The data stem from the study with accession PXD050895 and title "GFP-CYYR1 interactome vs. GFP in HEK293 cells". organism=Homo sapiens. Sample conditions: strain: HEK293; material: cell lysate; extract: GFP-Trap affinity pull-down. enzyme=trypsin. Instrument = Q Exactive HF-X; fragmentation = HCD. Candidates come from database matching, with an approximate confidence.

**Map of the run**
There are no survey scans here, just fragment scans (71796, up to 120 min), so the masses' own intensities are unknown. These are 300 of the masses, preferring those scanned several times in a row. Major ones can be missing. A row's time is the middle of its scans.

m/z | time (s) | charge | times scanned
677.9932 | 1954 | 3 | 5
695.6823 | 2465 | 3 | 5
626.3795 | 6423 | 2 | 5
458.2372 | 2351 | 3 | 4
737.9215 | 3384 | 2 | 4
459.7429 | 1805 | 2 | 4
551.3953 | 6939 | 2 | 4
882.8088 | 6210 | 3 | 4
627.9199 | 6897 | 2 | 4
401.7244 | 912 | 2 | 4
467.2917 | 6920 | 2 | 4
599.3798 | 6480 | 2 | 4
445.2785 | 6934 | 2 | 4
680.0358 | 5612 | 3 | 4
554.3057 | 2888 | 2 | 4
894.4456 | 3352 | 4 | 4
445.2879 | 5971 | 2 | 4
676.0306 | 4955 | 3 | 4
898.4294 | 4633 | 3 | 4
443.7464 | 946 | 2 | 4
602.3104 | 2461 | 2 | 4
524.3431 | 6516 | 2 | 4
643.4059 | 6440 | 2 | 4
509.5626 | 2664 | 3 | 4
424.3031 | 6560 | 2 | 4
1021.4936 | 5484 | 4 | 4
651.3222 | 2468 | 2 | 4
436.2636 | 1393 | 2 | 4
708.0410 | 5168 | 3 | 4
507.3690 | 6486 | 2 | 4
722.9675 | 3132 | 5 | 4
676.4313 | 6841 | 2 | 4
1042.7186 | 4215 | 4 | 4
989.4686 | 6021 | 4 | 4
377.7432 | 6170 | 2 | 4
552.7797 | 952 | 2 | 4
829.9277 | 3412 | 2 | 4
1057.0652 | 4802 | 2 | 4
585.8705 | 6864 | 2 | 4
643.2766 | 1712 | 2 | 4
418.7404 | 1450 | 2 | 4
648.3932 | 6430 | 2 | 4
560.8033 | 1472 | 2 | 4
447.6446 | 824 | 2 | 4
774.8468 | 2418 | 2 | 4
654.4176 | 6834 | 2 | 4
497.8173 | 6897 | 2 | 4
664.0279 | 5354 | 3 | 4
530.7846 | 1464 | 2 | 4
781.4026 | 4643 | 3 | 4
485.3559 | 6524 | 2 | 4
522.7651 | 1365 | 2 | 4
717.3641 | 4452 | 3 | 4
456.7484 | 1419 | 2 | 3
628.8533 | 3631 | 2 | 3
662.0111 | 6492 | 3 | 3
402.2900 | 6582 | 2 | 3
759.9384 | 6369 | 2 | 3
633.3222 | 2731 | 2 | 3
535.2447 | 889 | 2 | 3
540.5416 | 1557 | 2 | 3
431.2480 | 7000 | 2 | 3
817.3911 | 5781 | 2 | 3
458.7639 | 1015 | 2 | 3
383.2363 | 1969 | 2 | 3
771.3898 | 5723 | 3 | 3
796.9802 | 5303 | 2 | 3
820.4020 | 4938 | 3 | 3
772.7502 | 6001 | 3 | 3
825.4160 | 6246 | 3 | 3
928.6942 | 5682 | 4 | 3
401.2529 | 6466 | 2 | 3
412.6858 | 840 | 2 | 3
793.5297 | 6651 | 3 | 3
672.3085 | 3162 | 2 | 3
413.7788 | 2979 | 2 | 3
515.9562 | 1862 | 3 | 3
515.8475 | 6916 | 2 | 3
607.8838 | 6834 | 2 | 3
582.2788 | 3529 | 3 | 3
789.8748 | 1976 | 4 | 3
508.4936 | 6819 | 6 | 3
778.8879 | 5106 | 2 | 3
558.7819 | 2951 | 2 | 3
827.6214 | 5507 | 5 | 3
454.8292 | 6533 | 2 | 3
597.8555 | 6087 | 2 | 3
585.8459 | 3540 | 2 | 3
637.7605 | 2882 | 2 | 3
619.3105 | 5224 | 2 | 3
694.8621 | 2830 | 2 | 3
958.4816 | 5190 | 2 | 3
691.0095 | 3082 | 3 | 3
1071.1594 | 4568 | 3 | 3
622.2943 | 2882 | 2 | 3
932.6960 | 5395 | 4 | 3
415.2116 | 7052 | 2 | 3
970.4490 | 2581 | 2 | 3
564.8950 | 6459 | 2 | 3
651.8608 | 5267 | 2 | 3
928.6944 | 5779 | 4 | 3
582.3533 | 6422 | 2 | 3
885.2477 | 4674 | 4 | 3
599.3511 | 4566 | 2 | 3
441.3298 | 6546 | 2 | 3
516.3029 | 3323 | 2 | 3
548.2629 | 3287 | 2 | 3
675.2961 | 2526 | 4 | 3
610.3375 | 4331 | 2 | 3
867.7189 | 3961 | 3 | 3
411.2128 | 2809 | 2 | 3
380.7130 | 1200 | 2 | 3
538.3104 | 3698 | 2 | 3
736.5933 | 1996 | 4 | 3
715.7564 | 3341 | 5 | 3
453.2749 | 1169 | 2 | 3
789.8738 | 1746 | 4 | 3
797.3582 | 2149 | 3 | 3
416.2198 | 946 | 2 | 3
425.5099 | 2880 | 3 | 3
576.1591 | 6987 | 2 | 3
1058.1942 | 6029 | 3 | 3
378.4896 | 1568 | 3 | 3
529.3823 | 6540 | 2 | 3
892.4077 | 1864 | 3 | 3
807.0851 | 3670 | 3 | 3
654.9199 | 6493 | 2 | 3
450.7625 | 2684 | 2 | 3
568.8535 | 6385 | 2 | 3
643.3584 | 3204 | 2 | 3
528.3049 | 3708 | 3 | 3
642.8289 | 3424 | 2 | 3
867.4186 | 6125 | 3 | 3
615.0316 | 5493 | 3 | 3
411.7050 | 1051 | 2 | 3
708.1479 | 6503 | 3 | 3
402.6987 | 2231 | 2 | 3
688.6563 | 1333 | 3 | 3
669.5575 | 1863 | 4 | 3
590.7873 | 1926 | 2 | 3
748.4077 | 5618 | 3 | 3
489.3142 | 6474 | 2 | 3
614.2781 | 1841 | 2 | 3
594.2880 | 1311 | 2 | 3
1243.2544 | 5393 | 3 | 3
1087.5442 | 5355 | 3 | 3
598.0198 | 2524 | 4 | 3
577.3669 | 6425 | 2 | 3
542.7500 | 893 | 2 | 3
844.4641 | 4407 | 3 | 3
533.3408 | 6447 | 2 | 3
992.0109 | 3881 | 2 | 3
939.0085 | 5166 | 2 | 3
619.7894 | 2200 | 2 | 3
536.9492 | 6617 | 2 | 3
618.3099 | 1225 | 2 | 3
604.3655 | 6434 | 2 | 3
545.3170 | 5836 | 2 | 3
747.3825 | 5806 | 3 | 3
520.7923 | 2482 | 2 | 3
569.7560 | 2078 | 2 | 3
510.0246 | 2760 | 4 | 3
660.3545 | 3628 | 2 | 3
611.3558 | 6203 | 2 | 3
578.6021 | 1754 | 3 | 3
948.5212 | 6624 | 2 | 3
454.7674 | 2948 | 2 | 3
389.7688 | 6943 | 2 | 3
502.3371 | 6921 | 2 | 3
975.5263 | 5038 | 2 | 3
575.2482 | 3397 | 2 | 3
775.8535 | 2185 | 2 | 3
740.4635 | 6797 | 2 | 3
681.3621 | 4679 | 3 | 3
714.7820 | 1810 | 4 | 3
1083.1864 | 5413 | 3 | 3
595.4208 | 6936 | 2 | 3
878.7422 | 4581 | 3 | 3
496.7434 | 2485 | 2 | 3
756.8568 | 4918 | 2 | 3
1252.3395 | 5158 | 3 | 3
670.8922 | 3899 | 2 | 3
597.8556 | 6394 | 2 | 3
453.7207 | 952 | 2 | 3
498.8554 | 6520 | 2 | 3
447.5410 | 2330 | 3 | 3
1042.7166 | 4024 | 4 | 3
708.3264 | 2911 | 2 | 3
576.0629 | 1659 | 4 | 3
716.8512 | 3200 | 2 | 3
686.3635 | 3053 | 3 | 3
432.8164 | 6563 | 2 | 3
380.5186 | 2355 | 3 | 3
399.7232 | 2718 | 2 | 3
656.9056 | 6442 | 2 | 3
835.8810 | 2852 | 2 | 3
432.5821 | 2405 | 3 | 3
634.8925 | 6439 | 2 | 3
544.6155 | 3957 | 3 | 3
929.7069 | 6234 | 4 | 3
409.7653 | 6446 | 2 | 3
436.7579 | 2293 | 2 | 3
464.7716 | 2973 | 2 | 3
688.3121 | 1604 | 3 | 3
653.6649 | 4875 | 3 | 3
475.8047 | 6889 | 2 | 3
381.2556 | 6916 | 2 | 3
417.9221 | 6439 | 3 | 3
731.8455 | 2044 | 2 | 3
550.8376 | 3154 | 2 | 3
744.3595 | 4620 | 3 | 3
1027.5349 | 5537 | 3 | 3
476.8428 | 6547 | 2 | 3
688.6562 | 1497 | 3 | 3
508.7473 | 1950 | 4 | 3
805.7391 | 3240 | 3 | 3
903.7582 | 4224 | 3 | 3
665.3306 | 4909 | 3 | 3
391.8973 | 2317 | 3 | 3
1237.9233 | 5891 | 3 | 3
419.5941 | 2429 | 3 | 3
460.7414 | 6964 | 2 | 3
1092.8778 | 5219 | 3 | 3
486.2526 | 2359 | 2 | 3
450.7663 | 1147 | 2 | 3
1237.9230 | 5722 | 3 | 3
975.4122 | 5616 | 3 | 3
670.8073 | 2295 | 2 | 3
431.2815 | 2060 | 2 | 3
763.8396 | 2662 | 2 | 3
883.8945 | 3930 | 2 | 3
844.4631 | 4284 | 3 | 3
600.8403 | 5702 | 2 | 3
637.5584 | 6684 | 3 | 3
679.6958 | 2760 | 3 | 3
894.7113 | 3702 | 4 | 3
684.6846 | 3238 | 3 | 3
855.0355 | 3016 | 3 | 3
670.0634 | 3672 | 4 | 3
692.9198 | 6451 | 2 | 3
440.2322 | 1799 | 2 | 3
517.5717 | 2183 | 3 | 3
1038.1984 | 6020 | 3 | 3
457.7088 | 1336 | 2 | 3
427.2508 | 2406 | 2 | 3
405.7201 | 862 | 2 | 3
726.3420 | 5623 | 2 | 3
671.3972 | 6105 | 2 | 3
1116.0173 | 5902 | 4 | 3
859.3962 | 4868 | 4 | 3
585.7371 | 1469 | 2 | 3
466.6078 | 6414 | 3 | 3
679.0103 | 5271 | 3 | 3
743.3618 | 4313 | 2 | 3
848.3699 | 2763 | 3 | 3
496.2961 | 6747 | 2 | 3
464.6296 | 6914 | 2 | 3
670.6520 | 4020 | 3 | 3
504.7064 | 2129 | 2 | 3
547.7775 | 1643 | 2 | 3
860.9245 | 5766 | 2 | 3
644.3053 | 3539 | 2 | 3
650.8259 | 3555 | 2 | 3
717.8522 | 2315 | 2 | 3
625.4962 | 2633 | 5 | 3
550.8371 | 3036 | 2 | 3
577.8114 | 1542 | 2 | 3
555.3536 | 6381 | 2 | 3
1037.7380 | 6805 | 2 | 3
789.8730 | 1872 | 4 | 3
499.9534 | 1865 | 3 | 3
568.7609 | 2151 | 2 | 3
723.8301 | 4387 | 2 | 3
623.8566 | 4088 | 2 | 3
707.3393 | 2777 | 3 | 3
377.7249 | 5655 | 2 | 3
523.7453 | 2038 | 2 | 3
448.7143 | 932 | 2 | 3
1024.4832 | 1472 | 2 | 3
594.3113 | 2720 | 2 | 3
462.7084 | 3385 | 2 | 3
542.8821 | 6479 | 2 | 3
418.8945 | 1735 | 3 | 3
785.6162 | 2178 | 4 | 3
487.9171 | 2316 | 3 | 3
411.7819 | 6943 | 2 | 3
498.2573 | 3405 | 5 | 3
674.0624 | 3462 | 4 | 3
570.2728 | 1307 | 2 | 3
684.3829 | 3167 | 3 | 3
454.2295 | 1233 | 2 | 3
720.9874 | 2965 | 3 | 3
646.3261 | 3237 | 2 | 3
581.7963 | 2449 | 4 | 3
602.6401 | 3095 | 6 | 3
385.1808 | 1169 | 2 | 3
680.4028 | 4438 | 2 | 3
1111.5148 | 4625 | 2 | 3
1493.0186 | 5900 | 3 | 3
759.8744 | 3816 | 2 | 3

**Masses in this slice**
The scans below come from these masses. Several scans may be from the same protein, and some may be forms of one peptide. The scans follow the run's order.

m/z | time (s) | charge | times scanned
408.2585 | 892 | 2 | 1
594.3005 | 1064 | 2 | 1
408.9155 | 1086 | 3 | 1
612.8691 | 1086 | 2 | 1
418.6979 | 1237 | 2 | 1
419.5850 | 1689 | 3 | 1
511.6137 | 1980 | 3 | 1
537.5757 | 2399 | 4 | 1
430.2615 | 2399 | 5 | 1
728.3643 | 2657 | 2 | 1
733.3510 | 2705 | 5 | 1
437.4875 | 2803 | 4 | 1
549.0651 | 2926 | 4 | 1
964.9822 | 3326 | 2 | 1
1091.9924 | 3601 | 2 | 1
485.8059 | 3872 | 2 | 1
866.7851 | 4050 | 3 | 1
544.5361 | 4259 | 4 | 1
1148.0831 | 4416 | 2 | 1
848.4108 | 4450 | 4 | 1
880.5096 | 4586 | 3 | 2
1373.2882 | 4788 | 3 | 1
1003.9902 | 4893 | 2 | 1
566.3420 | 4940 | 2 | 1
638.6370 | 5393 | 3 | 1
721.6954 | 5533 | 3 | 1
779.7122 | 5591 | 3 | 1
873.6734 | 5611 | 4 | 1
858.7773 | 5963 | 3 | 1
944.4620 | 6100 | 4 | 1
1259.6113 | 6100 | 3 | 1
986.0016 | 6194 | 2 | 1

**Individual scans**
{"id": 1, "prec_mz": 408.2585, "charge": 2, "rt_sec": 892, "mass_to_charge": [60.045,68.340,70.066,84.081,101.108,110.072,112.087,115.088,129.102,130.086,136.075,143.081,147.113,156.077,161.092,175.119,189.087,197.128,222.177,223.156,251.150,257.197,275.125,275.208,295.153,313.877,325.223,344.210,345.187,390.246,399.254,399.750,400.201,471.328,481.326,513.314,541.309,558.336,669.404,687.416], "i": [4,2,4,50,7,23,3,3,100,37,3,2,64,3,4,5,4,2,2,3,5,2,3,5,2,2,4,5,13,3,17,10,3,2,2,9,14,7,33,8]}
Peak identities: {"60.05": "a1", "70.07": "P immonium", "84.08": "K-NH3 immonium", "101.11": "K immonium", "112.09": "R-NH3 immonium", "129.10": "y1-H2O", "130.09": "y1-NH3", "147.11": "y1", "161.09": "a2", "189.09": "b2", "197.13": "internal-PV", "257.20": "y2-H2O", "275.21": "y2", "325.22": "internal-PVK", "345.19": "b3", "399.25": "p-H2O^2", "471.33": "y4", "481.33": "internal-RPVK", "513.31": "a5", "541.31": "b5", "669.40": "b6"}
What it could be:
1. STRPVKK, probable
From: E3 ubiquitin/ISG15 ligase TRIM25 (TRIM25, Q14258)

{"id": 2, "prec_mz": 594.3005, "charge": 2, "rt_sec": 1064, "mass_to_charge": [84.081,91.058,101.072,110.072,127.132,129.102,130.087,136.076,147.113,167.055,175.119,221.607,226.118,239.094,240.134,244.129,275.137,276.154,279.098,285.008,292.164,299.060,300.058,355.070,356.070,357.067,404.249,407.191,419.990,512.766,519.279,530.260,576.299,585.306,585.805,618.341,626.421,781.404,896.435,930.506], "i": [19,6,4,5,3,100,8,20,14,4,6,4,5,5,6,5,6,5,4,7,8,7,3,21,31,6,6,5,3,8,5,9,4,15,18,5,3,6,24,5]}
Peak identities: {"84.08": "K-NH3 immonium", "129.10": "y1-H2O", "130.09": "y1-NH3", "136.08": "Y immonium", "147.11": "y1", "275.14": "b2-NH3", "276.15": "y2", "292.16": "b2", "404.25": "y3", "407.19": "b3", "512.77": "y8^2", "519.28": "y4", "618.34": "y5", "781.40": "y6", "896.44": "y7"}
What it could be:
1. YKDYVDKEK, confident
From: G patch domain-containing protein 8 (GPATCH8, Q9UKJ3)

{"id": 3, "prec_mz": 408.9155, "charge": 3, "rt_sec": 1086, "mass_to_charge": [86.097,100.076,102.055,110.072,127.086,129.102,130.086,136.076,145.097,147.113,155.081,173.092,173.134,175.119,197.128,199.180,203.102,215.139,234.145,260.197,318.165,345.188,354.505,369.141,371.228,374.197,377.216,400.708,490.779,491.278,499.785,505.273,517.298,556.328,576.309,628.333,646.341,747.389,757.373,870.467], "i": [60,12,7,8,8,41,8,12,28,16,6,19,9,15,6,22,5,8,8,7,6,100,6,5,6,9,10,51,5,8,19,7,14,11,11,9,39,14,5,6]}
Peak identities: {"86.10": "L/I immonium", "102.06": "E immonium", "110.07": "H immonium", "129.10": "y1-H2O", "130.09": "y1-NH3", "147.11": "y1", "173.09": "y3-H2O^2", "199.18": "a2", "234.15": "y2", "371.23": "internal-LKE", "490.78": "y8-H2O^2", "491.28": "y4", "499.79": "y8^2", "556.33": "y9^2", "870.47": "y7"}
What it could be:
1. LLKELHKESK, confident
From: DNA-dependent protein kinase catalytic subunit (PRKDC, P78527)

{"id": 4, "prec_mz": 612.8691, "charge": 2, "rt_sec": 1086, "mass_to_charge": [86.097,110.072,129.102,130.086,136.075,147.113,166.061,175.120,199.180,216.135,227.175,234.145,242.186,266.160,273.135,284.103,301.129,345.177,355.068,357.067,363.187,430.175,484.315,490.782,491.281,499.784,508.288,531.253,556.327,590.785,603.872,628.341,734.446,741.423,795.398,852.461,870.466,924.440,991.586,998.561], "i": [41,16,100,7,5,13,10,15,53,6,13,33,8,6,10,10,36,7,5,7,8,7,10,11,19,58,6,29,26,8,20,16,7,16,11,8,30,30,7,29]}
The same neutral mass as scan 3, in a different charge state and at about the same time. Shared peaks include scan 3's y1, y2, y4, y7, y8^2 and y9^2.
Peak identities: {"86.10": "L/I immonium", "110.07": "H immonium", "129.10": "y1-H2O", "130.09": "y1-NH3", "147.11": "y1", "199.18": "a2", "216.14": "y2-H2O", "227.18": "b2", "234.15": "y2", "242.19": "internal-LK", "266.16": "internal-HK", "345.18": "y3-H2O", "363.19": "y3", "484.32": "b4", "490.78": "y8-H2O^2", "491.28": "y4", "499.78": "y8^2", "508.29": "internal-KELH", "556.33": "y9^2", "628.34": "y5", "741.42": "y6", "852.46": "y7-H2O", "870.47": "y7", "991.59": "b8", "998.56": "y8"}
What it could be:
1. LLKELHKESK, confident
From: DNA-dependent protein kinase catalytic subunit (PRKDC, P78527)

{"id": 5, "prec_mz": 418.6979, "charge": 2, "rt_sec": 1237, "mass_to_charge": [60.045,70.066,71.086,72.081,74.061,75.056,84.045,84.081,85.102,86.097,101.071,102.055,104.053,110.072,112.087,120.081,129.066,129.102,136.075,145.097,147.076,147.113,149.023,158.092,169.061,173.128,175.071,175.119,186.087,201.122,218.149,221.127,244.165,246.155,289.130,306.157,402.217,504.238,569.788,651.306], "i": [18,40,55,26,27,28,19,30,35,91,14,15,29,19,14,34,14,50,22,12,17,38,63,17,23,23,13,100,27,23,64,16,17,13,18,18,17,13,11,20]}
Peak identities: {"84.05": "E-H2O immonium", "101.07": "Q immonium", "102.06": "E immonium", "112.09": "R-NH3 immonium", "120.08": "F immonium", "158.09": "a2", "169.06": "b2-NH3", "175.12": "y1", "186.09": "b2", "246.16": "y2", "504.24": "y4", "651.31": "y5"}
What it could be:
1. GQFEEAR, probable
From: Probable inactive tRNA-specific adenosine deaminase-like protein 3 (ADAT3, Q96EY9)

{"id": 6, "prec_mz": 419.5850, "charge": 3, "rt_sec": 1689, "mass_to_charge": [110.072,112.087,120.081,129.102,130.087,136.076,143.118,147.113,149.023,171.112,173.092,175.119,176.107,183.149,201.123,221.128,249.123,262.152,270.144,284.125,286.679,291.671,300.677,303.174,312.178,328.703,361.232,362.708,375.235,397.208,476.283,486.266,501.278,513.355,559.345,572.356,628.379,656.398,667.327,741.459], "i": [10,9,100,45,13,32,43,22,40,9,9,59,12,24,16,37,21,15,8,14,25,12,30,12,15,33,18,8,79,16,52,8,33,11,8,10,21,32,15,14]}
Peak identities: {"112.09": "R-NH3 immonium", "129.10": "y1-H2O", "130.09": "y1-NH3", "147.11": "y1", "291.67": "b5-H2O^2", "300.68": "b5^2", "328.70": "y6^2", "501.28": "b4", "559.35": "y5", "656.40": "y6"}
What it could be:
1. RESKVPADLLK selected as M+1, likely
From: DNA-dependent protein kinase catalytic subunit (PRKDC, P78527), if the peptide is right

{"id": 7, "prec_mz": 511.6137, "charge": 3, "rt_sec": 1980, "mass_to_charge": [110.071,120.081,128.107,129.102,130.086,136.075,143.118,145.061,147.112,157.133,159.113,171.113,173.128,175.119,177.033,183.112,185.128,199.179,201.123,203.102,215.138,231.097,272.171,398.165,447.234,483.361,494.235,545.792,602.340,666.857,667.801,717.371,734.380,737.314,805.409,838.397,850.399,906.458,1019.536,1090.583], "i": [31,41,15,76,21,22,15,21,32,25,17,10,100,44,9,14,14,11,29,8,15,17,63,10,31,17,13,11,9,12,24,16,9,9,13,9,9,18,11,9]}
Peak identities: {"129.10": "y1-H2O", "130.09": "y1-NH3", "147.11": "y1", "173.13": "a2", "183.11": "b2-H2O", "201.12": "b2", "545.79": "y10^2", "602.34": "y11^2", "666.86": "y12^2", "717.37": "y13^2", "734.38": "y6", "805.41": "y7", "906.46": "y8", "1019.54": "y9", "1090.58": "y10"}
What it could be:
1. VTELALTASDRQTK, confident
From: DNA-dependent protein kinase catalytic subunit (PRKDC, P78527)

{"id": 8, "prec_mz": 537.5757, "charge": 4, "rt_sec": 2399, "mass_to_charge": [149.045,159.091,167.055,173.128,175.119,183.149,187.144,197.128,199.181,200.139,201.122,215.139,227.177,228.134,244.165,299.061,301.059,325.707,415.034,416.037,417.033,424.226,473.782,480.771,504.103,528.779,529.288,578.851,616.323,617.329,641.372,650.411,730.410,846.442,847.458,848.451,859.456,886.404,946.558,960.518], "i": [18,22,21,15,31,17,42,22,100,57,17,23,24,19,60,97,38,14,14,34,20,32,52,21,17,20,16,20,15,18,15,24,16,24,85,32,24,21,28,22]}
Peak identities: {"175.12": "y1", "199.18": "a2", "200.14": "y3-NH3^2", "227.18": "b2", "325.71": "y5^2", "473.78": "y8^2", "578.85": "y10^2", "650.41": "y5", "946.56": "y8"}
What it could be:
1. LLKEVSALHPLPAQPHLKR, probable
From: Probable inactive tRNA-specific adenosine deaminase-like protein 3 (ADAT3, Q96EY9)

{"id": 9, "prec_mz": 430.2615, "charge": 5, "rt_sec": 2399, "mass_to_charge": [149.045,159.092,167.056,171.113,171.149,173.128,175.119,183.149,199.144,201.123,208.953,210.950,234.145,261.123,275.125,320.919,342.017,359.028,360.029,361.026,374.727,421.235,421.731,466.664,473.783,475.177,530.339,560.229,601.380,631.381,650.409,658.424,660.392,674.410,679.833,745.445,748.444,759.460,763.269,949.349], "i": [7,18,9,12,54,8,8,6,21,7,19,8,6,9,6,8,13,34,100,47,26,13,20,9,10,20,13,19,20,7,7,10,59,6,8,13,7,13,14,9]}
Same neutral mass as scan 8, at another charge and at about the same time. Recurring here: scan 8's y1, y5 and y8^2.
Peak identities: {"175.12": "y1", "234.15": "b4-NH3^2", "473.78": "y8^2", "601.38": "b11^2", "650.41": "y5"}
What it could be:
1. LLKEVSALHPLPAQPHLKR, possible
From: Probable inactive tRNA-specific adenosine deaminase-like protein 3 (ADAT3, Q96EY9), if the peptide is right

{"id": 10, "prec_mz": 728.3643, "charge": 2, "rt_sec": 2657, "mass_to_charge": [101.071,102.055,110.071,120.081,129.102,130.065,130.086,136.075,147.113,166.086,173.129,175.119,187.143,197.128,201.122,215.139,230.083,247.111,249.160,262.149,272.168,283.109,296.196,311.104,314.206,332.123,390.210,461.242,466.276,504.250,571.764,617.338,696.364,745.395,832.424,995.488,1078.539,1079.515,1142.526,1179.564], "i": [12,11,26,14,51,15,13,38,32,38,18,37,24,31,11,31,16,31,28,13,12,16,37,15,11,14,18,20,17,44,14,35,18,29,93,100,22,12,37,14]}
Peak identities: {"101.07": "Q immonium", "136.08": "Y immonium", "173.13": "internal-TV-CO", "175.12": "y1", "187.14": "a2", "197.13": "b2-H2O", "201.12": "internal-TV", "215.14": "b2", "247.11": "internal-VM[Oxidation]", "262.15": "y2", "283.11": "internal-M[Oxidation]Y-CO", "296.20": "b3-H2O", "311.10": "internal-M[Oxidation]Y", "314.21": "b3", "390.21": "y4", "461.24": "b4", "504.25": "y5", "571.76": "y10^2", "617.34": "y6", "696.36": "p-CH4SO^2", "745.40": "y7", "832.42": "y8", "995.49": "y9", "1142.53": "y10"}
What it could be:
1. LTVM[Oxidation]YSQINGASR, confident
From: E3 ubiquitin/ISG15 ligase TRIM25 (TRIM25, Q14258)

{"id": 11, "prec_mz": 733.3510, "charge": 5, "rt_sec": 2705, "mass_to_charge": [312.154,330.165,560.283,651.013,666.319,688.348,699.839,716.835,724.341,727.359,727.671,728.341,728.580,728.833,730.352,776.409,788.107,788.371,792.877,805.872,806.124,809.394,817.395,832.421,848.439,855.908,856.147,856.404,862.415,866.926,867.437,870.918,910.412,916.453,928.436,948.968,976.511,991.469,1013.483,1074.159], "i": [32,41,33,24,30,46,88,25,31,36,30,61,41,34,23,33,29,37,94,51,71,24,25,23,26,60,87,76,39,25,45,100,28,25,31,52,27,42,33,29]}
Peak identities: {"312.15": "b3-H2O", "330.17": "b3", "560.28": "y10^2", "666.32": "y12^2", "688.35": "y6", "809.39": "y15^2", "862.42": "y8", "866.93": "y16^2", "1074.16": "y30^3"}
What it could be:
1. LESIASVFKDHAEEGTSEDGTKPDEKSSDQGLQK, possible
From: G patch domain-containing protein 8 (GPATCH8, Q9UKJ3), if the peptide is right

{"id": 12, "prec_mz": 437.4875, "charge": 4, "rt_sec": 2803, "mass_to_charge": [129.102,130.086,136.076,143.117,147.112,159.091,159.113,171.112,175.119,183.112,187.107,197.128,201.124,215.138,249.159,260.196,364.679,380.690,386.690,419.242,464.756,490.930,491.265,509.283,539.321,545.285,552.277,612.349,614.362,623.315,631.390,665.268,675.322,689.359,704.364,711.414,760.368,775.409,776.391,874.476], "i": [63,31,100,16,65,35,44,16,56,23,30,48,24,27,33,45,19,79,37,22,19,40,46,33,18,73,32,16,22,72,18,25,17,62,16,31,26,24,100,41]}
Peak identities: {"136.08": "Y immonium", "175.12": "y1", "249.16": "a2", "380.69": "y6^2", "419.24": "y3-H2O", "490.93": "y13^3", "491.27": "y13^3 isotope", "545.29": "y14^3", "552.28": "y4", "623.32": "y5", "760.37": "y6"}
What it could be:
1. IYAVRVDAVHADVYR, probable
From: Condensin complex subunit 2 (NCAPH, Q15003)

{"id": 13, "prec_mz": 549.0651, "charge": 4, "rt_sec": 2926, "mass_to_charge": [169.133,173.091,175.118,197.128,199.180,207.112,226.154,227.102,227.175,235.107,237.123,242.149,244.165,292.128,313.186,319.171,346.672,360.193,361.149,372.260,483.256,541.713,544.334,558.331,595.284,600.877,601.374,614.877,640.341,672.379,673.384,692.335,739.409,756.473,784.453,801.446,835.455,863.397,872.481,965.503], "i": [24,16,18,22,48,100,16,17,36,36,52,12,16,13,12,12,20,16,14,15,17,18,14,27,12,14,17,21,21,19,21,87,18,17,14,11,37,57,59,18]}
Peak identities: {"483.26": "y8^2", "558.33": "b10^2", "614.88": "b11^2", "640.34": "y5", "739.41": "y6", "756.47": "b7", "965.50": "y8"}
What it could be:
1. LRGISTKPVYIPEVELNHK, probable
From: E3 ubiquitin/ISG15 ligase TRIM25 (TRIM25, Q14258)

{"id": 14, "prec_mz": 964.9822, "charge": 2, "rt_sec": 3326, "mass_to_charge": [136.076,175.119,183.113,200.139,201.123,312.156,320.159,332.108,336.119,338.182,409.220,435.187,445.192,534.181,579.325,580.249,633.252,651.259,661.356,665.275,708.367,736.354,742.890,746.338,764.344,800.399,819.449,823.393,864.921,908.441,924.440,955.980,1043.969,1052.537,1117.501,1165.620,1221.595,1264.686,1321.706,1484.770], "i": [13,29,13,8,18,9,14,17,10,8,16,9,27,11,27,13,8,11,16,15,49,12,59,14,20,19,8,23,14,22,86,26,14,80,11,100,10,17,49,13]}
Peak identities: {"136.08": "Y immonium", "175.12": "y1", "183.11": "b2-H2O", "201.12": "b2", "312.16": "b3-H2O", "320.16": "internal-YGV", "332.11": "internal-SED", "336.12": "internal-DYG", "338.18": "y2", "409.22": "y3", "435.19": "internal-DYGV", "445.19": "b4", "579.33": "y5", "661.36": "y12^2", "665.28": "b6", "708.37": "y6", "736.35": "a7", "742.89": "y13^2", "746.34": "b7-H2O", "764.34": "b7", "800.40": "y14^2", "823.39": "y7", "864.92": "y15^2", "908.44": "y16^2", "924.44": "y8", "955.98": "p-H2O^2", "1052.54": "y9", "1165.62": "y10", "1221.60": "b11", "1264.69": "y11", "1321.71": "y12", "1484.77": "y13"}
What it could be:
1. LSEDYGVLKTDEGIAYR, confident
From: Peroxiredoxin-2 (PRDX2, P32119)

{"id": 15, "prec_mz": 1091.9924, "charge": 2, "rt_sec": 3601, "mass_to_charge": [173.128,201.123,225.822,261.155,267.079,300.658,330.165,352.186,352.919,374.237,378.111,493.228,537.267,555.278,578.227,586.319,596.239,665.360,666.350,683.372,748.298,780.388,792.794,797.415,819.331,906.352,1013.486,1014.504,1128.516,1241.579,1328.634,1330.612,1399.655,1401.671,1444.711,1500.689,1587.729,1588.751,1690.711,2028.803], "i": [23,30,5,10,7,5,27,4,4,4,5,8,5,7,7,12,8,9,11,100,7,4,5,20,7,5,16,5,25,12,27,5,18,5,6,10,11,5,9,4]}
Peak identities: {"173.13": "a2", "201.12": "b2", "261.16": "y2", "267.08": "internal-YC", "330.17": "b3", "374.24": "y3", "493.23": "b4", "537.27": "internal-PPDLN", "578.23": "b5-H2O", "586.32": "y5", "596.24": "b5", "665.36": "y6-H2O", "666.35": "y6-NH3", "683.37": "y6", "780.39": "y7-NH3", "797.42": "y7", "1013.49": "y9", "1128.52": "y10", "1241.58": "y11", "1328.63": "y12", "1399.66": "y13", "1500.69": "y14", "1587.73": "y15"}
What it could be:
1. SLEYCSTASIDSENPPDLNK, confident
From: DNA-dependent protein kinase catalytic subunit (PRKDC, P78527)

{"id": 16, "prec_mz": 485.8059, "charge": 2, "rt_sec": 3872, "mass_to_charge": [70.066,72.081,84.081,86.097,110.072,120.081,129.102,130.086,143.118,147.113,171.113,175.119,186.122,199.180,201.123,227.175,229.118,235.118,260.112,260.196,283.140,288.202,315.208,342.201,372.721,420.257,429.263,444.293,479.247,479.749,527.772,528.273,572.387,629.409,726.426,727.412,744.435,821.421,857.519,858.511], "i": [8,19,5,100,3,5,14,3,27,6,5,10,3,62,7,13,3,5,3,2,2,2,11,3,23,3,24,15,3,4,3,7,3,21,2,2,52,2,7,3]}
Peak identities: {"72.08": "V immonium", "84.08": "K-NH3 immonium", "86.10": "L/I immonium", "175.12": "y1", "186.12": "internal-GK", "199.18": "a2", "201.12": "internal-ID-CO", "227.18": "b2", "229.12": "internal-ID", "288.20": "y2", "315.21": "y6^2", "342.20": "b3", "372.72": "y7^2", "420.26": "y8-H2O^2", "429.26": "y8^2", "444.29": "y4", "572.39": "y5", "629.41": "y6", "726.43": "y7-H2O", "727.41": "y7-NH3", "744.44": "y7", "857.52": "y8"}
What it could be:
1. IIDGKGVLR, confident
From: Peroxiredoxin-2 (PRDX2, P32119)

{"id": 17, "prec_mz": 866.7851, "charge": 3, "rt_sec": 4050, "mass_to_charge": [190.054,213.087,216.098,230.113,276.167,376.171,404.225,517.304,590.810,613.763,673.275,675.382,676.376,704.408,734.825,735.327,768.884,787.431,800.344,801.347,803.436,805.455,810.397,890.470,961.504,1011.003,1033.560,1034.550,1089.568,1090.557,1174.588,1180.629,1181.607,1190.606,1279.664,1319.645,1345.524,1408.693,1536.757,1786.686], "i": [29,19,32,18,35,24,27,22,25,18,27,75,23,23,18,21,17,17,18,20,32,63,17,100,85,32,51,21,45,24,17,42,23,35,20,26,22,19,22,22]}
Peak identities: {"216.10": "internal-SQ", "230.11": "internal-TQ", "276.17": "y2", "376.17": "internal-PMF", "404.23": "y3", "517.30": "y4", "590.81": "b10^2", "675.38": "y6", "704.41": "b6", "787.43": "b7-H2O", "803.44": "y7", "805.46": "b7", "890.47": "y8", "961.50": "y9", "1033.56": "b9", "1089.57": "y10", "1180.63": "b10", "1190.61": "y11", "1279.66": "b11", "1319.65": "y12"}
What it could be:
1. FRSTVLTPMFVETQASQGTLQTR, confident
From: DNA-dependent protein kinase catalytic subunit (PRKDC, P78527)

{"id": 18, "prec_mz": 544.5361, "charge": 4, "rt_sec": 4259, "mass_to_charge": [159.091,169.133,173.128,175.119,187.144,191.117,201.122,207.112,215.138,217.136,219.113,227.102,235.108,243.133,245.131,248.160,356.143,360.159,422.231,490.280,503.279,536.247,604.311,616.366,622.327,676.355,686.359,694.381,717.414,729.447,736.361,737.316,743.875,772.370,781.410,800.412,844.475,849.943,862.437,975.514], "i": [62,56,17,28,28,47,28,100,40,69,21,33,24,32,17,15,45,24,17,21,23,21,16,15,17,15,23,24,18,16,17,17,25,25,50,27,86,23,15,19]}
Peak identities: {"175.12": "y1", "207.11": "a2", "235.11": "b2", "422.23": "y6^2", "686.36": "y11^2", "743.88": "y12^2", "800.41": "y13^2", "849.94": "y14^2"}
What it could be:
1. SFLEVLDGKIDDLHDFRR, probable
From: Homer protein homolog 2 (HOMER2, Q9NSB8)
Probably co-isolated: LMDLLGEGLK, charge 2, m/z 544.80; its peaks: b2 245.13, b3 360.16, y5 503.28, y6 616.37, y7 729.45, y8 844.48, y9 975.51

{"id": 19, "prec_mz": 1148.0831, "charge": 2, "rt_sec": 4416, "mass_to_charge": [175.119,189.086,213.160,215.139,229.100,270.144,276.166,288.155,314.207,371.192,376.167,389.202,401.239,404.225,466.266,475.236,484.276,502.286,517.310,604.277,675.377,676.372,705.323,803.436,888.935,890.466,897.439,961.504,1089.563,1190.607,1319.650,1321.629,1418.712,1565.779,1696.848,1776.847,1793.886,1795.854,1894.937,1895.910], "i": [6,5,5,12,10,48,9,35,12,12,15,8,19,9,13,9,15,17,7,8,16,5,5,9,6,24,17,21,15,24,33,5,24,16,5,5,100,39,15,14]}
Relative to scan 17, the neutral mass is about 303.18 Da lighter. Shared peaks include scan 17's y4, y6, y7, y8, y9, y10, y11 and y12. Shifted by that mass: that scan's b7 to 502.29 (b5 here).
Peak identities: {"175.12": "y1", "189.09": "b2", "213.16": "internal-VL", "215.14": "internal-LT", "229.10": "internal-PM", "270.14": "b3-H2O", "276.17": "y2", "288.16": "b3", "314.21": "internal-TVL", "376.17": "internal-PMF", "401.24": "b4", "404.23": "y3", "475.24": "internal-PMFV", "484.28": "b5-H2O", "502.29": "b5", "517.31": "y4", "604.28": "internal-PMFVE", "675.38": "y6", "705.32": "internal-PMFVET", "803.44": "y7", "888.94": "y16-NH3^2", "890.47": "y8", "897.44": "y16^2", "961.50": "y9", "1089.56": "y10", "1190.61": "y11", "1319.65": "y12", "1418.71": "y13", "1565.78": "y14", "1776.85": "y16-NH3", "1793.89": "y16", "1894.94": "y17"}
What it could be:
1. STVLTPMFVETQASQGTLQTR, confident
From: DNA-dependent protein kinase catalytic subunit (PRKDC, P78527)

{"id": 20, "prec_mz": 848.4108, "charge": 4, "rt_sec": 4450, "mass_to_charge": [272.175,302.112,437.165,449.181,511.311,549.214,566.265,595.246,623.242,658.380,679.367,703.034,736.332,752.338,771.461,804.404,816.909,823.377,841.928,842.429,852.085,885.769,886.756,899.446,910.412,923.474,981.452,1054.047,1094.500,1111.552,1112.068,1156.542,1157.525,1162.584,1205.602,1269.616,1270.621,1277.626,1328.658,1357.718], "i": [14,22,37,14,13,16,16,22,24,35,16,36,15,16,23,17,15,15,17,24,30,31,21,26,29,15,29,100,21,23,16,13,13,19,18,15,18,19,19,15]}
Peak identities: {"302.11": "internal-DW", "437.17": "b4", "449.18": "internal-FDW", "511.31": "y4", "595.25": "a5", "623.24": "b5", "658.38": "y5", "679.37": "y12^2", "703.03": "y19^3", "736.33": "b6", "771.46": "y6", "841.93": "y15^2", "842.43": "y15^2 isotope", "852.09": "y24^3", "885.77": "y25^3", "899.45": "y16^2", "923.47": "y26^3", "1054.05": "y19^2", "1111.55": "y20^2", "1205.60": "y22^2", "1277.63": "y24^2", "1357.72": "y12"}
What it could be:
1. SSFDWLTGSSTDPLVDHTSPSSDSLLFAHKR, probable
From: DNA-dependent protein kinase catalytic subunit (PRKDC, P78527)
Probably co-isolated: AFNTDHQTQLLYQASAMMVESR, charge 3, m/z 847.73; its peaks: y6 752.34, y7 823.38, y8 910.41, y9 981.45, b10 1156.54, b11 1269.62

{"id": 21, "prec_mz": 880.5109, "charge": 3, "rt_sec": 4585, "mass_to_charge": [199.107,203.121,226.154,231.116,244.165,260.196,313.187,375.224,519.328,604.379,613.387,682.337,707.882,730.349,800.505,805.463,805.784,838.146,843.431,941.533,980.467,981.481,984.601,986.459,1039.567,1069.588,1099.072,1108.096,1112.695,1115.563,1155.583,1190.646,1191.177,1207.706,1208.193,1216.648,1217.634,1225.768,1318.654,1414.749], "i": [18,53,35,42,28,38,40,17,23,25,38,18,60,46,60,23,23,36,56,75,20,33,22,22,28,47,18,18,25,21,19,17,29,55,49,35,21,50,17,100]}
Peak identities: {"199.11": "internal-PT", "226.15": "b2", "260.20": "y2", "313.19": "internal-PSK", "375.22": "y3", "519.33": "b5", "604.38": "b12-H2O^2", "613.39": "b12^2", "682.34": "internal-PEQLVD", "707.88": "y13^2", "800.51": "b8", "805.46": "b16-H2O^2", "941.53": "y8", "984.60": "b10", "1069.59": "y10", "1112.70": "b11", "1207.71": "y23^2", "1216.65": "y11", "1225.77": "b12", "1414.75": "y13"}
What it could be:
1. KPPPVPALPSKLPTFGAPEQLVDLK, probable
From: E3 ubiquitin/ISG15 ligase TRIM25 (TRIM25, Q14258)

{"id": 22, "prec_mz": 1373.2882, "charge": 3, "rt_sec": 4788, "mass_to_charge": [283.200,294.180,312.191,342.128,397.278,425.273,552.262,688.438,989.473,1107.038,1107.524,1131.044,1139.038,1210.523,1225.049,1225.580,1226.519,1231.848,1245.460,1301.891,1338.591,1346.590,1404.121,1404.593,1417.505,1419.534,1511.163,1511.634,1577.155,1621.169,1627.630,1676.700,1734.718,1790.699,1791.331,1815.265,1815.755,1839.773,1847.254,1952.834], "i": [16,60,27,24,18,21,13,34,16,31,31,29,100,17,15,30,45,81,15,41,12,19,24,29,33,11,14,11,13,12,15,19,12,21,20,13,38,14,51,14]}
Peak identities: {"294.18": "b3-H2O", "312.19": "b3", "342.13": "internal-PED", "397.28": "a4", "425.27": "b4", "552.26": "internal-PLPED", "688.44": "y6", "989.47": "y16^2", "1139.04": "y19^2", "1225.05": "y21^2", "1301.89": "y34^3", "1346.59": "y23^2", "1404.12": "y24^2", "1676.70": "y29^2", "1815.76": "b32^2", "1847.25": "y32^2"}
What it could be:
1. LTPLPEDNSMNVDQDGDPSDRM[Oxidation]EVQEQEEDISSLIR, probable
From: DNA-dependent protein kinase catalytic subunit (PRKDC, P78527)

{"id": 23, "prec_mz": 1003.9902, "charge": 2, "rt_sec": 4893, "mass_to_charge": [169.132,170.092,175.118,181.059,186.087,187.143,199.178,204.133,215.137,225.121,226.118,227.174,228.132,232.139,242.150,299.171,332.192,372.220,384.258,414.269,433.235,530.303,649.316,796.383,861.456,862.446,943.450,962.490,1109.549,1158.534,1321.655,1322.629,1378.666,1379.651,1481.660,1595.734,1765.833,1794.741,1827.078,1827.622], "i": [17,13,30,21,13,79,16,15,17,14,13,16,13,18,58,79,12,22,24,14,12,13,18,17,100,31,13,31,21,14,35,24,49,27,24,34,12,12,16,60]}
Peak identities: {"175.12": "y1", "186.09": "internal-QG", "225.12": "b2-NH3", "228.13": "internal-IN", "232.14": "y2", "242.15": "b2", "299.17": "b3", "530.30": "y5", "861.46": "y8", "962.49": "y9", "1321.66": "y12", "1378.67": "y13", "1481.66": "y14", "1595.73": "y15", "1765.83": "y17"}
What it could be:
1. LQGINCGPDFTPSFANLGR, confident
From: Eukaryotic translation initiation factor 4 gamma 1 (EIF4G1, Q04637)

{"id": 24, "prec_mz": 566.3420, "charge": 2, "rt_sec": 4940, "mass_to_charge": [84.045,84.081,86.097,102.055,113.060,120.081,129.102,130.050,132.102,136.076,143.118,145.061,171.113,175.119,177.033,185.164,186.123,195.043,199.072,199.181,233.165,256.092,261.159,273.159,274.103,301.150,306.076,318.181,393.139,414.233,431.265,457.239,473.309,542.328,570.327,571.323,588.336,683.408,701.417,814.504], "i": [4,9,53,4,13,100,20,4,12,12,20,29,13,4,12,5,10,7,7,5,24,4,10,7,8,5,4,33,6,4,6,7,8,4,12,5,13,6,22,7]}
Peak identities: {"84.08": "K-NH3 immonium", "86.10": "L/I immonium", "120.08": "F immonium", "132.10": "y1", "143.12": "a2", "171.11": "b2", "186.12": "internal-GK", "233.17": "internal-LF-CO", "261.16": "internal-LF", "301.15": "internal-DGK", "318.18": "b3", "414.23": "b8-NH3^2", "431.27": "b4", "473.31": "y5", "570.33": "y6-H2O", "588.34": "y6", "683.41": "y7-H2O", "701.42": "y7", "814.50": "y8"}
What it could be:
1. GLFIIDGKGVL, confident
From: Peroxiredoxin-2 (PRDX2, P32119)

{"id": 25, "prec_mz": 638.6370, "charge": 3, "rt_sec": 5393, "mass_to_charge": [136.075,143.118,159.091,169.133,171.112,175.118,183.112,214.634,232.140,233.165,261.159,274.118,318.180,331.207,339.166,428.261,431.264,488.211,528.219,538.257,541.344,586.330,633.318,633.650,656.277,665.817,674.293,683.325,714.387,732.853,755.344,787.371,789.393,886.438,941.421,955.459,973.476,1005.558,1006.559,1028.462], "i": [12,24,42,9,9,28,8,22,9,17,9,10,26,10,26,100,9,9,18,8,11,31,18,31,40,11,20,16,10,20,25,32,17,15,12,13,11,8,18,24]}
Peak identities: {"136.08": "Y immonium", "159.09": "W immonium", "175.12": "y1", "488.21": "b4", "528.22": "y4", "656.28": "y5", "674.29": "b5", "755.34": "y6", "787.37": "b6", "886.44": "b7", "941.42": "y7", "955.46": "b8-H2O", "973.48": "b8", "1028.46": "y8"}
What it could be:
1. TRDDWLVSWVQSYCR, confident
From: DNA-dependent protein kinase catalytic subunit (PRKDC, P78527)

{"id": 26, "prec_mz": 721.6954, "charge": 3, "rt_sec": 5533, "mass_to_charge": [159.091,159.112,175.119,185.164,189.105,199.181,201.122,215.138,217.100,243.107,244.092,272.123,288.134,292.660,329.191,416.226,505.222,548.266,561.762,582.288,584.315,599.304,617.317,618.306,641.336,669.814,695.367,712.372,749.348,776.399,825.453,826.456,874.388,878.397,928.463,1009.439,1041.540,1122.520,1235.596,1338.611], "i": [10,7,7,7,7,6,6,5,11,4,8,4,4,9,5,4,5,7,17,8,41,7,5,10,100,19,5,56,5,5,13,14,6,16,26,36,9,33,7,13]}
Peak identities: {"175.12": "y1", "189.11": "internal-LC-CO", "217.10": "internal-LC", "244.09": "b3", "288.13": "internal-CLA", "292.66": "y6^2", "329.19": "y3", "416.23": "y4", "505.22": "b10^2", "561.76": "b11^2", "584.32": "y6", "618.31": "b12^2", "641.34": "y7", "669.81": "b13^2", "712.37": "y8", "749.35": "b8", "825.45": "y9", "878.40": "b9", "928.46": "y10", "1009.44": "b10", "1041.54": "y11", "1122.52": "b11", "1235.60": "b12", "1338.61": "b13"}
What it could be:
1. DAGSPHALEMLLCLAGPASGPR, confident
From: Probable inactive tRNA-specific adenosine deaminase-like protein 3 (ADAT3, Q96EY9)

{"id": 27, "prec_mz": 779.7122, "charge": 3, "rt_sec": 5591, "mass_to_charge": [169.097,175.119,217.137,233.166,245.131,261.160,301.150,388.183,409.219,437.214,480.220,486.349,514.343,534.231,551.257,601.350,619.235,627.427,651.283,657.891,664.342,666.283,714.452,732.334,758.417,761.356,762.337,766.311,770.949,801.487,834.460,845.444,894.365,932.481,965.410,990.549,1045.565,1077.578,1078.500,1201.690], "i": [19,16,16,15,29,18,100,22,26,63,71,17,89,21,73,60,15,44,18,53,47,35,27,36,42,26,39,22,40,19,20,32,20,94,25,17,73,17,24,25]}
Peak identities: {"175.12": "y1", "651.28": "y6", "766.31": "y7", "894.37": "y8", "965.41": "y9", "1078.50": "y10"}
What it could be:
1. VEQLFQVMNGILAQDSACSQR, probable
From: DNA-dependent protein kinase catalytic subunit (PRKDC, P78527)

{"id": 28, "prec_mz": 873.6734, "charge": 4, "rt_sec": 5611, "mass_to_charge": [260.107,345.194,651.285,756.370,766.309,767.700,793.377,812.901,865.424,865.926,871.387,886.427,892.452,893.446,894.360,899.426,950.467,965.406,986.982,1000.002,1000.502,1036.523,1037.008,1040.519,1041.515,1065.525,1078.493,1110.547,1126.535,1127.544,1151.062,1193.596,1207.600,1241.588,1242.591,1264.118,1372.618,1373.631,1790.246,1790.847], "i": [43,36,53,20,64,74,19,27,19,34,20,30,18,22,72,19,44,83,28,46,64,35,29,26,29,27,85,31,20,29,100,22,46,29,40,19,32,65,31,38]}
Relative to scan 27, the neutral mass is about 1154.55 Da heavier. Recurring here: that scan's y6, y7, y8, y9 and y10.
Peak identities: {"651.29": "y6", "756.37": "b7", "766.31": "y7", "767.70": "b20^3", "812.90": "b14^2", "871.39": "b8", "886.43": "b15^2", "894.36": "y8", "950.47": "b16^2", "965.41": "y9", "1000.00": "b17^2", "1000.50": "b27^3", "1065.53": "b18^2", "1078.49": "y10", "1110.55": "y20-H2O^2", "1126.54": "y29^3", "1151.06": "b20^2", "1207.60": "b21^2", "1264.12": "b22^2"}
What it could be:
1. GGEDLRQDQRVEQLFQVMNGILAQDSACSQR, confident
From: DNA-dependent protein kinase catalytic subunit (PRKDC, P78527)

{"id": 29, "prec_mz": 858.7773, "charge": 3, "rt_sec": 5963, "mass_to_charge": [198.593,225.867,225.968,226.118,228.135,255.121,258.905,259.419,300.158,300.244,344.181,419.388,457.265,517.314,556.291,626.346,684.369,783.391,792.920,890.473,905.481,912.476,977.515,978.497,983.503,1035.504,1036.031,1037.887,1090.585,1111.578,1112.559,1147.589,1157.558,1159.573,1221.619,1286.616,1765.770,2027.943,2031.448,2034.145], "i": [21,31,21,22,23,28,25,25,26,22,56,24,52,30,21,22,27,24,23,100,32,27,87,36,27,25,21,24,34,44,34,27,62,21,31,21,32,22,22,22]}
Peak identities: {"300.16": "internal-LAD", "517.31": "y5", "556.29": "b10^2", "684.37": "b6", "890.47": "y8", "912.48": "b8", "977.52": "y9", "983.50": "b9", "1090.59": "y10", "1111.58": "b10", "1221.62": "y11"}
What it could be:
1. RELADVLDAQIEMLSPFEAVATR, probable
From: HAUS augmin-like complex subunit 8 (HAUS8, Q9BT25)

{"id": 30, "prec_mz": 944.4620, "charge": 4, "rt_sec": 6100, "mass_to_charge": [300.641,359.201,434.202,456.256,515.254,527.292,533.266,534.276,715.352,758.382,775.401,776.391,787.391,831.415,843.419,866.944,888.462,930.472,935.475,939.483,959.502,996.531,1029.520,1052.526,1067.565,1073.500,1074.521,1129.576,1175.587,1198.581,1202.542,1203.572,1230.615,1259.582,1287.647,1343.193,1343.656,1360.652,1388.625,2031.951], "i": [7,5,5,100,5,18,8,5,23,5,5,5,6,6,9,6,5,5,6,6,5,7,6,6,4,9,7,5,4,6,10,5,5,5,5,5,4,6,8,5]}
Peak identities: {"359.20": "y3", "434.20": "b4", "456.26": "y4", "515.25": "b5-H2O", "527.29": "y5", "533.27": "b5", "715.35": "y7", "758.38": "b7-NH3", "775.40": "b7", "787.39": "b15-NH3^2", "831.42": "b16^2", "843.42": "y8", "866.94": "b17^2", "1029.52": "b10-NH3", "1073.50": "y10", "1175.59": "b11", "1202.54": "y11", "1388.63": "y12"}
What it could be:
1. SFAQVLELSAEASKEAALANQEVWEETQGMAPPSR, probable
From: HAUS augmin-like complex subunit 8 (HAUS8, Q9BT25)

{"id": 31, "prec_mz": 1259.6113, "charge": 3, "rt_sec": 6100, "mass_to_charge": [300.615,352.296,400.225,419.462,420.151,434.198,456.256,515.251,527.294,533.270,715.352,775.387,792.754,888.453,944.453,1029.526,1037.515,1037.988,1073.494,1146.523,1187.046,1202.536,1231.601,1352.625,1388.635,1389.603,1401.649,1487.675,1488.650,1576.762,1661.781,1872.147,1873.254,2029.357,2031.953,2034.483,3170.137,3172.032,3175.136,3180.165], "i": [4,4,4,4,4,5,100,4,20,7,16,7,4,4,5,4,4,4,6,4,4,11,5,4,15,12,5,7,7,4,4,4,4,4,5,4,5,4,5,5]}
Peak identities: {"434.20": "b4", "456.26": "y4", "515.25": "b5-H2O", "527.29": "y5", "533.27": "b5", "715.35": "y7", "775.39": "b7", "944.45": "y9", "1029.53": "b10-NH3", "1073.49": "y10", "1202.54": "y11", "1388.64": "y12", "1487.68": "y13"}
What it could be:
1. SFAQVLELSAEASKEAALAN[Deamidated]QEVWEETQGMAPPSR selected as M+1, possible
2. SFAQVLELSAEASKEAALANQEVWEETQGMAPPSR selected as M+2, unlikely
3. SFAQVLELSAEASKEAALANQ[Deamidated]EVWEETQGMAPPSR selected as M+1, unlikely
From: HAUS augmin-like complex subunit 8 (HAUS8, Q9BT25)

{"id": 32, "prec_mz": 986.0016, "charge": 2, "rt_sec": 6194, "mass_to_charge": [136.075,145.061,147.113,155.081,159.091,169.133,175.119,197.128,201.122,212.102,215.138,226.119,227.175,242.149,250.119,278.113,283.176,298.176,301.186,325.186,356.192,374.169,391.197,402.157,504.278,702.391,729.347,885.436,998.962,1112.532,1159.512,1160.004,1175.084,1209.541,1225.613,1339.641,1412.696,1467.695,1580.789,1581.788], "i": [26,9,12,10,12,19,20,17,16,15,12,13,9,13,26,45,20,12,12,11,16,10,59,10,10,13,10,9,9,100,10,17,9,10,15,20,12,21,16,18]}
Peak identities: {"136.08": "Y immonium", "155.08": "internal-PG", "159.09": "W immonium", "175.12": "y1", "227.18": "internal-II", "242.15": "internal-IQ", "250.12": "a2", "278.11": "b2", "325.19": "internal-NIP", "356.19": "internal-IQN", "374.17": "b3-NH3", "391.20": "b3", "504.28": "b4", "729.35": "b6-NH3", "1112.53": "y9", "1225.61": "y10", "1339.64": "y11", "1467.70": "y12", "1580.79": "y13", "1581.79": "y13 isotope"}
What it could be:
1. NYIIQNIPGFWMTAFR, probable
From: Testis-specific Y-encoded-like protein 1 (TSPYL1, Q9H0U9)

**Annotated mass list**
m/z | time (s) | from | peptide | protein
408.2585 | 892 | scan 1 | STRPVKK | TRIM25
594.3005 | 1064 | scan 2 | YKDYVDKEK | GPATCH8
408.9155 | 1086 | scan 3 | LLKELHKESK | PRKDC
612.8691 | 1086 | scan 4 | LLKELHKESK | PRKDC
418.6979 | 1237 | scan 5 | GQFEEAR | ADAT3
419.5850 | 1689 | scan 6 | RESKVPADLLK selected as M+1 (uncertain) | PRKDC, if the peptide is right
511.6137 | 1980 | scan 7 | VTELALTASDRQTK | PRKDC
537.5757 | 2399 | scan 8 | LLKEVSALHPLPAQPHLKR | ADAT3
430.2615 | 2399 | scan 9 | LLKEVSALHPLPAQPHLKR (uncertain) | ADAT3, if the peptide is right
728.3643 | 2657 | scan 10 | LTVM[Oxidation]YSQINGASR | TRIM25
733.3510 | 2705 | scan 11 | LESIASVFKDHAEEGTSEDGTKPDEKSSDQGLQK (uncertain) | GPATCH8, if the peptide is right
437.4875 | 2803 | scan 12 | IYAVRVDAVHADVYR | NCAPH
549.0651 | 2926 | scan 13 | LRGISTKPVYIPEVELNHK | TRIM25
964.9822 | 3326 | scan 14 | LSEDYGVLKTDEGIAYR | PRDX2
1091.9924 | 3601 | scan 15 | SLEYCSTASIDSENPPDLNK | PRKDC
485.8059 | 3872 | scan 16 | IIDGKGVLR | PRDX2
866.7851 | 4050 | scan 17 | FRSTVLTPMFVETQASQGTLQTR | PRKDC
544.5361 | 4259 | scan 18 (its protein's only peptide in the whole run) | SFLEVLDGKIDDLHDFRR | HOMER2 (rests on one peptide)
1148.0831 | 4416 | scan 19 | STVLTPMFVETQASQGTLQTR | PRKDC
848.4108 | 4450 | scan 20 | SSFDWLTGSSTDPLVDHTSPSSDSLLFAHKR | PRKDC
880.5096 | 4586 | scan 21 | KPPPVPALPSKLPTFGAPEQLVDLK | TRIM25
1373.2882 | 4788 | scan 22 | LTPLPEDNSMNVDQDGDPSDRM[Oxidation]EVQEQEEDISSLIR | PRKDC
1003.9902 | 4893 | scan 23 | LQGINCGPDFTPSFANLGR | EIF4G1
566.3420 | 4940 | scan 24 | GLFIIDGKGVL | PRDX2
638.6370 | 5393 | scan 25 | TRDDWLVSWVQSYCR | PRKDC
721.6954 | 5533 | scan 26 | DAGSPHALEMLLCLAGPASGPR | ADAT3
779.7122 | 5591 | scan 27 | VEQLFQVMNGILAQDSACSQR | PRKDC
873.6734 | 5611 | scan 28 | GGEDLRQDQRVEQLFQVMNGILAQDSACSQR | PRKDC
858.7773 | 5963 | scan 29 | RELADVLDAQIEMLSPFEAVATR | HAUS8
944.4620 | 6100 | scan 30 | SFAQVLELSAEASKEAALANQEVWEETQGMAPPSR | HAUS8
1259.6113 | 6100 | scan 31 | SFAQVLELSAEASKEAALAN[Deamidated]QEVWEETQGMAPPSR selected as M+1 (uncertain) | HAUS8
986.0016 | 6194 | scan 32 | NYIIQNIPGFWMTAFR | TSPYL1

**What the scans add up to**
- Scans 1, 10, 13 and 21: 4 peptides of E3 ubiquitin/ISG15 ligase TRIM25 (TRIM25, Q14258). These scans cover residues 206-218, 314-332, 376-382 and 392-416 of its 630 residues.
- Scans 3, 4, 7, 15, 17, 19, 20, 22, 25, 27 and 28: 10 peptides of DNA-dependent protein kinase catalytic subunit (PRKDC, P78527). These scans cover residues 914-927, 2597-2619, 2654-2684, 3010-3029, 3197-3232, 3258-3282 and 3754-3784 of its 4128 residues. Scan 6 may belong here too.
- Scans 5, 8 and 26: 3 peptides of Probable inactive tRNA-specific adenosine deaminase-like protein 3 (ADAT3, Q96EY9). These scans cover residues 59-77, 83-104 and 137-143 of its 351 residues. Scan 9 may belong here too.
- Scans 14, 16 and 24: 3 peptides of Peroxiredoxin-2 (PRDX2, P32119). These scans cover residues 111-139 of its 198 residues.
- Scans 29, 30 and 31: 2 peptides of HAUS augmin-like complex subunit 8 (HAUS8, Q9BT25). These scans cover residues 206-228 and 311-345 of its 410 residues.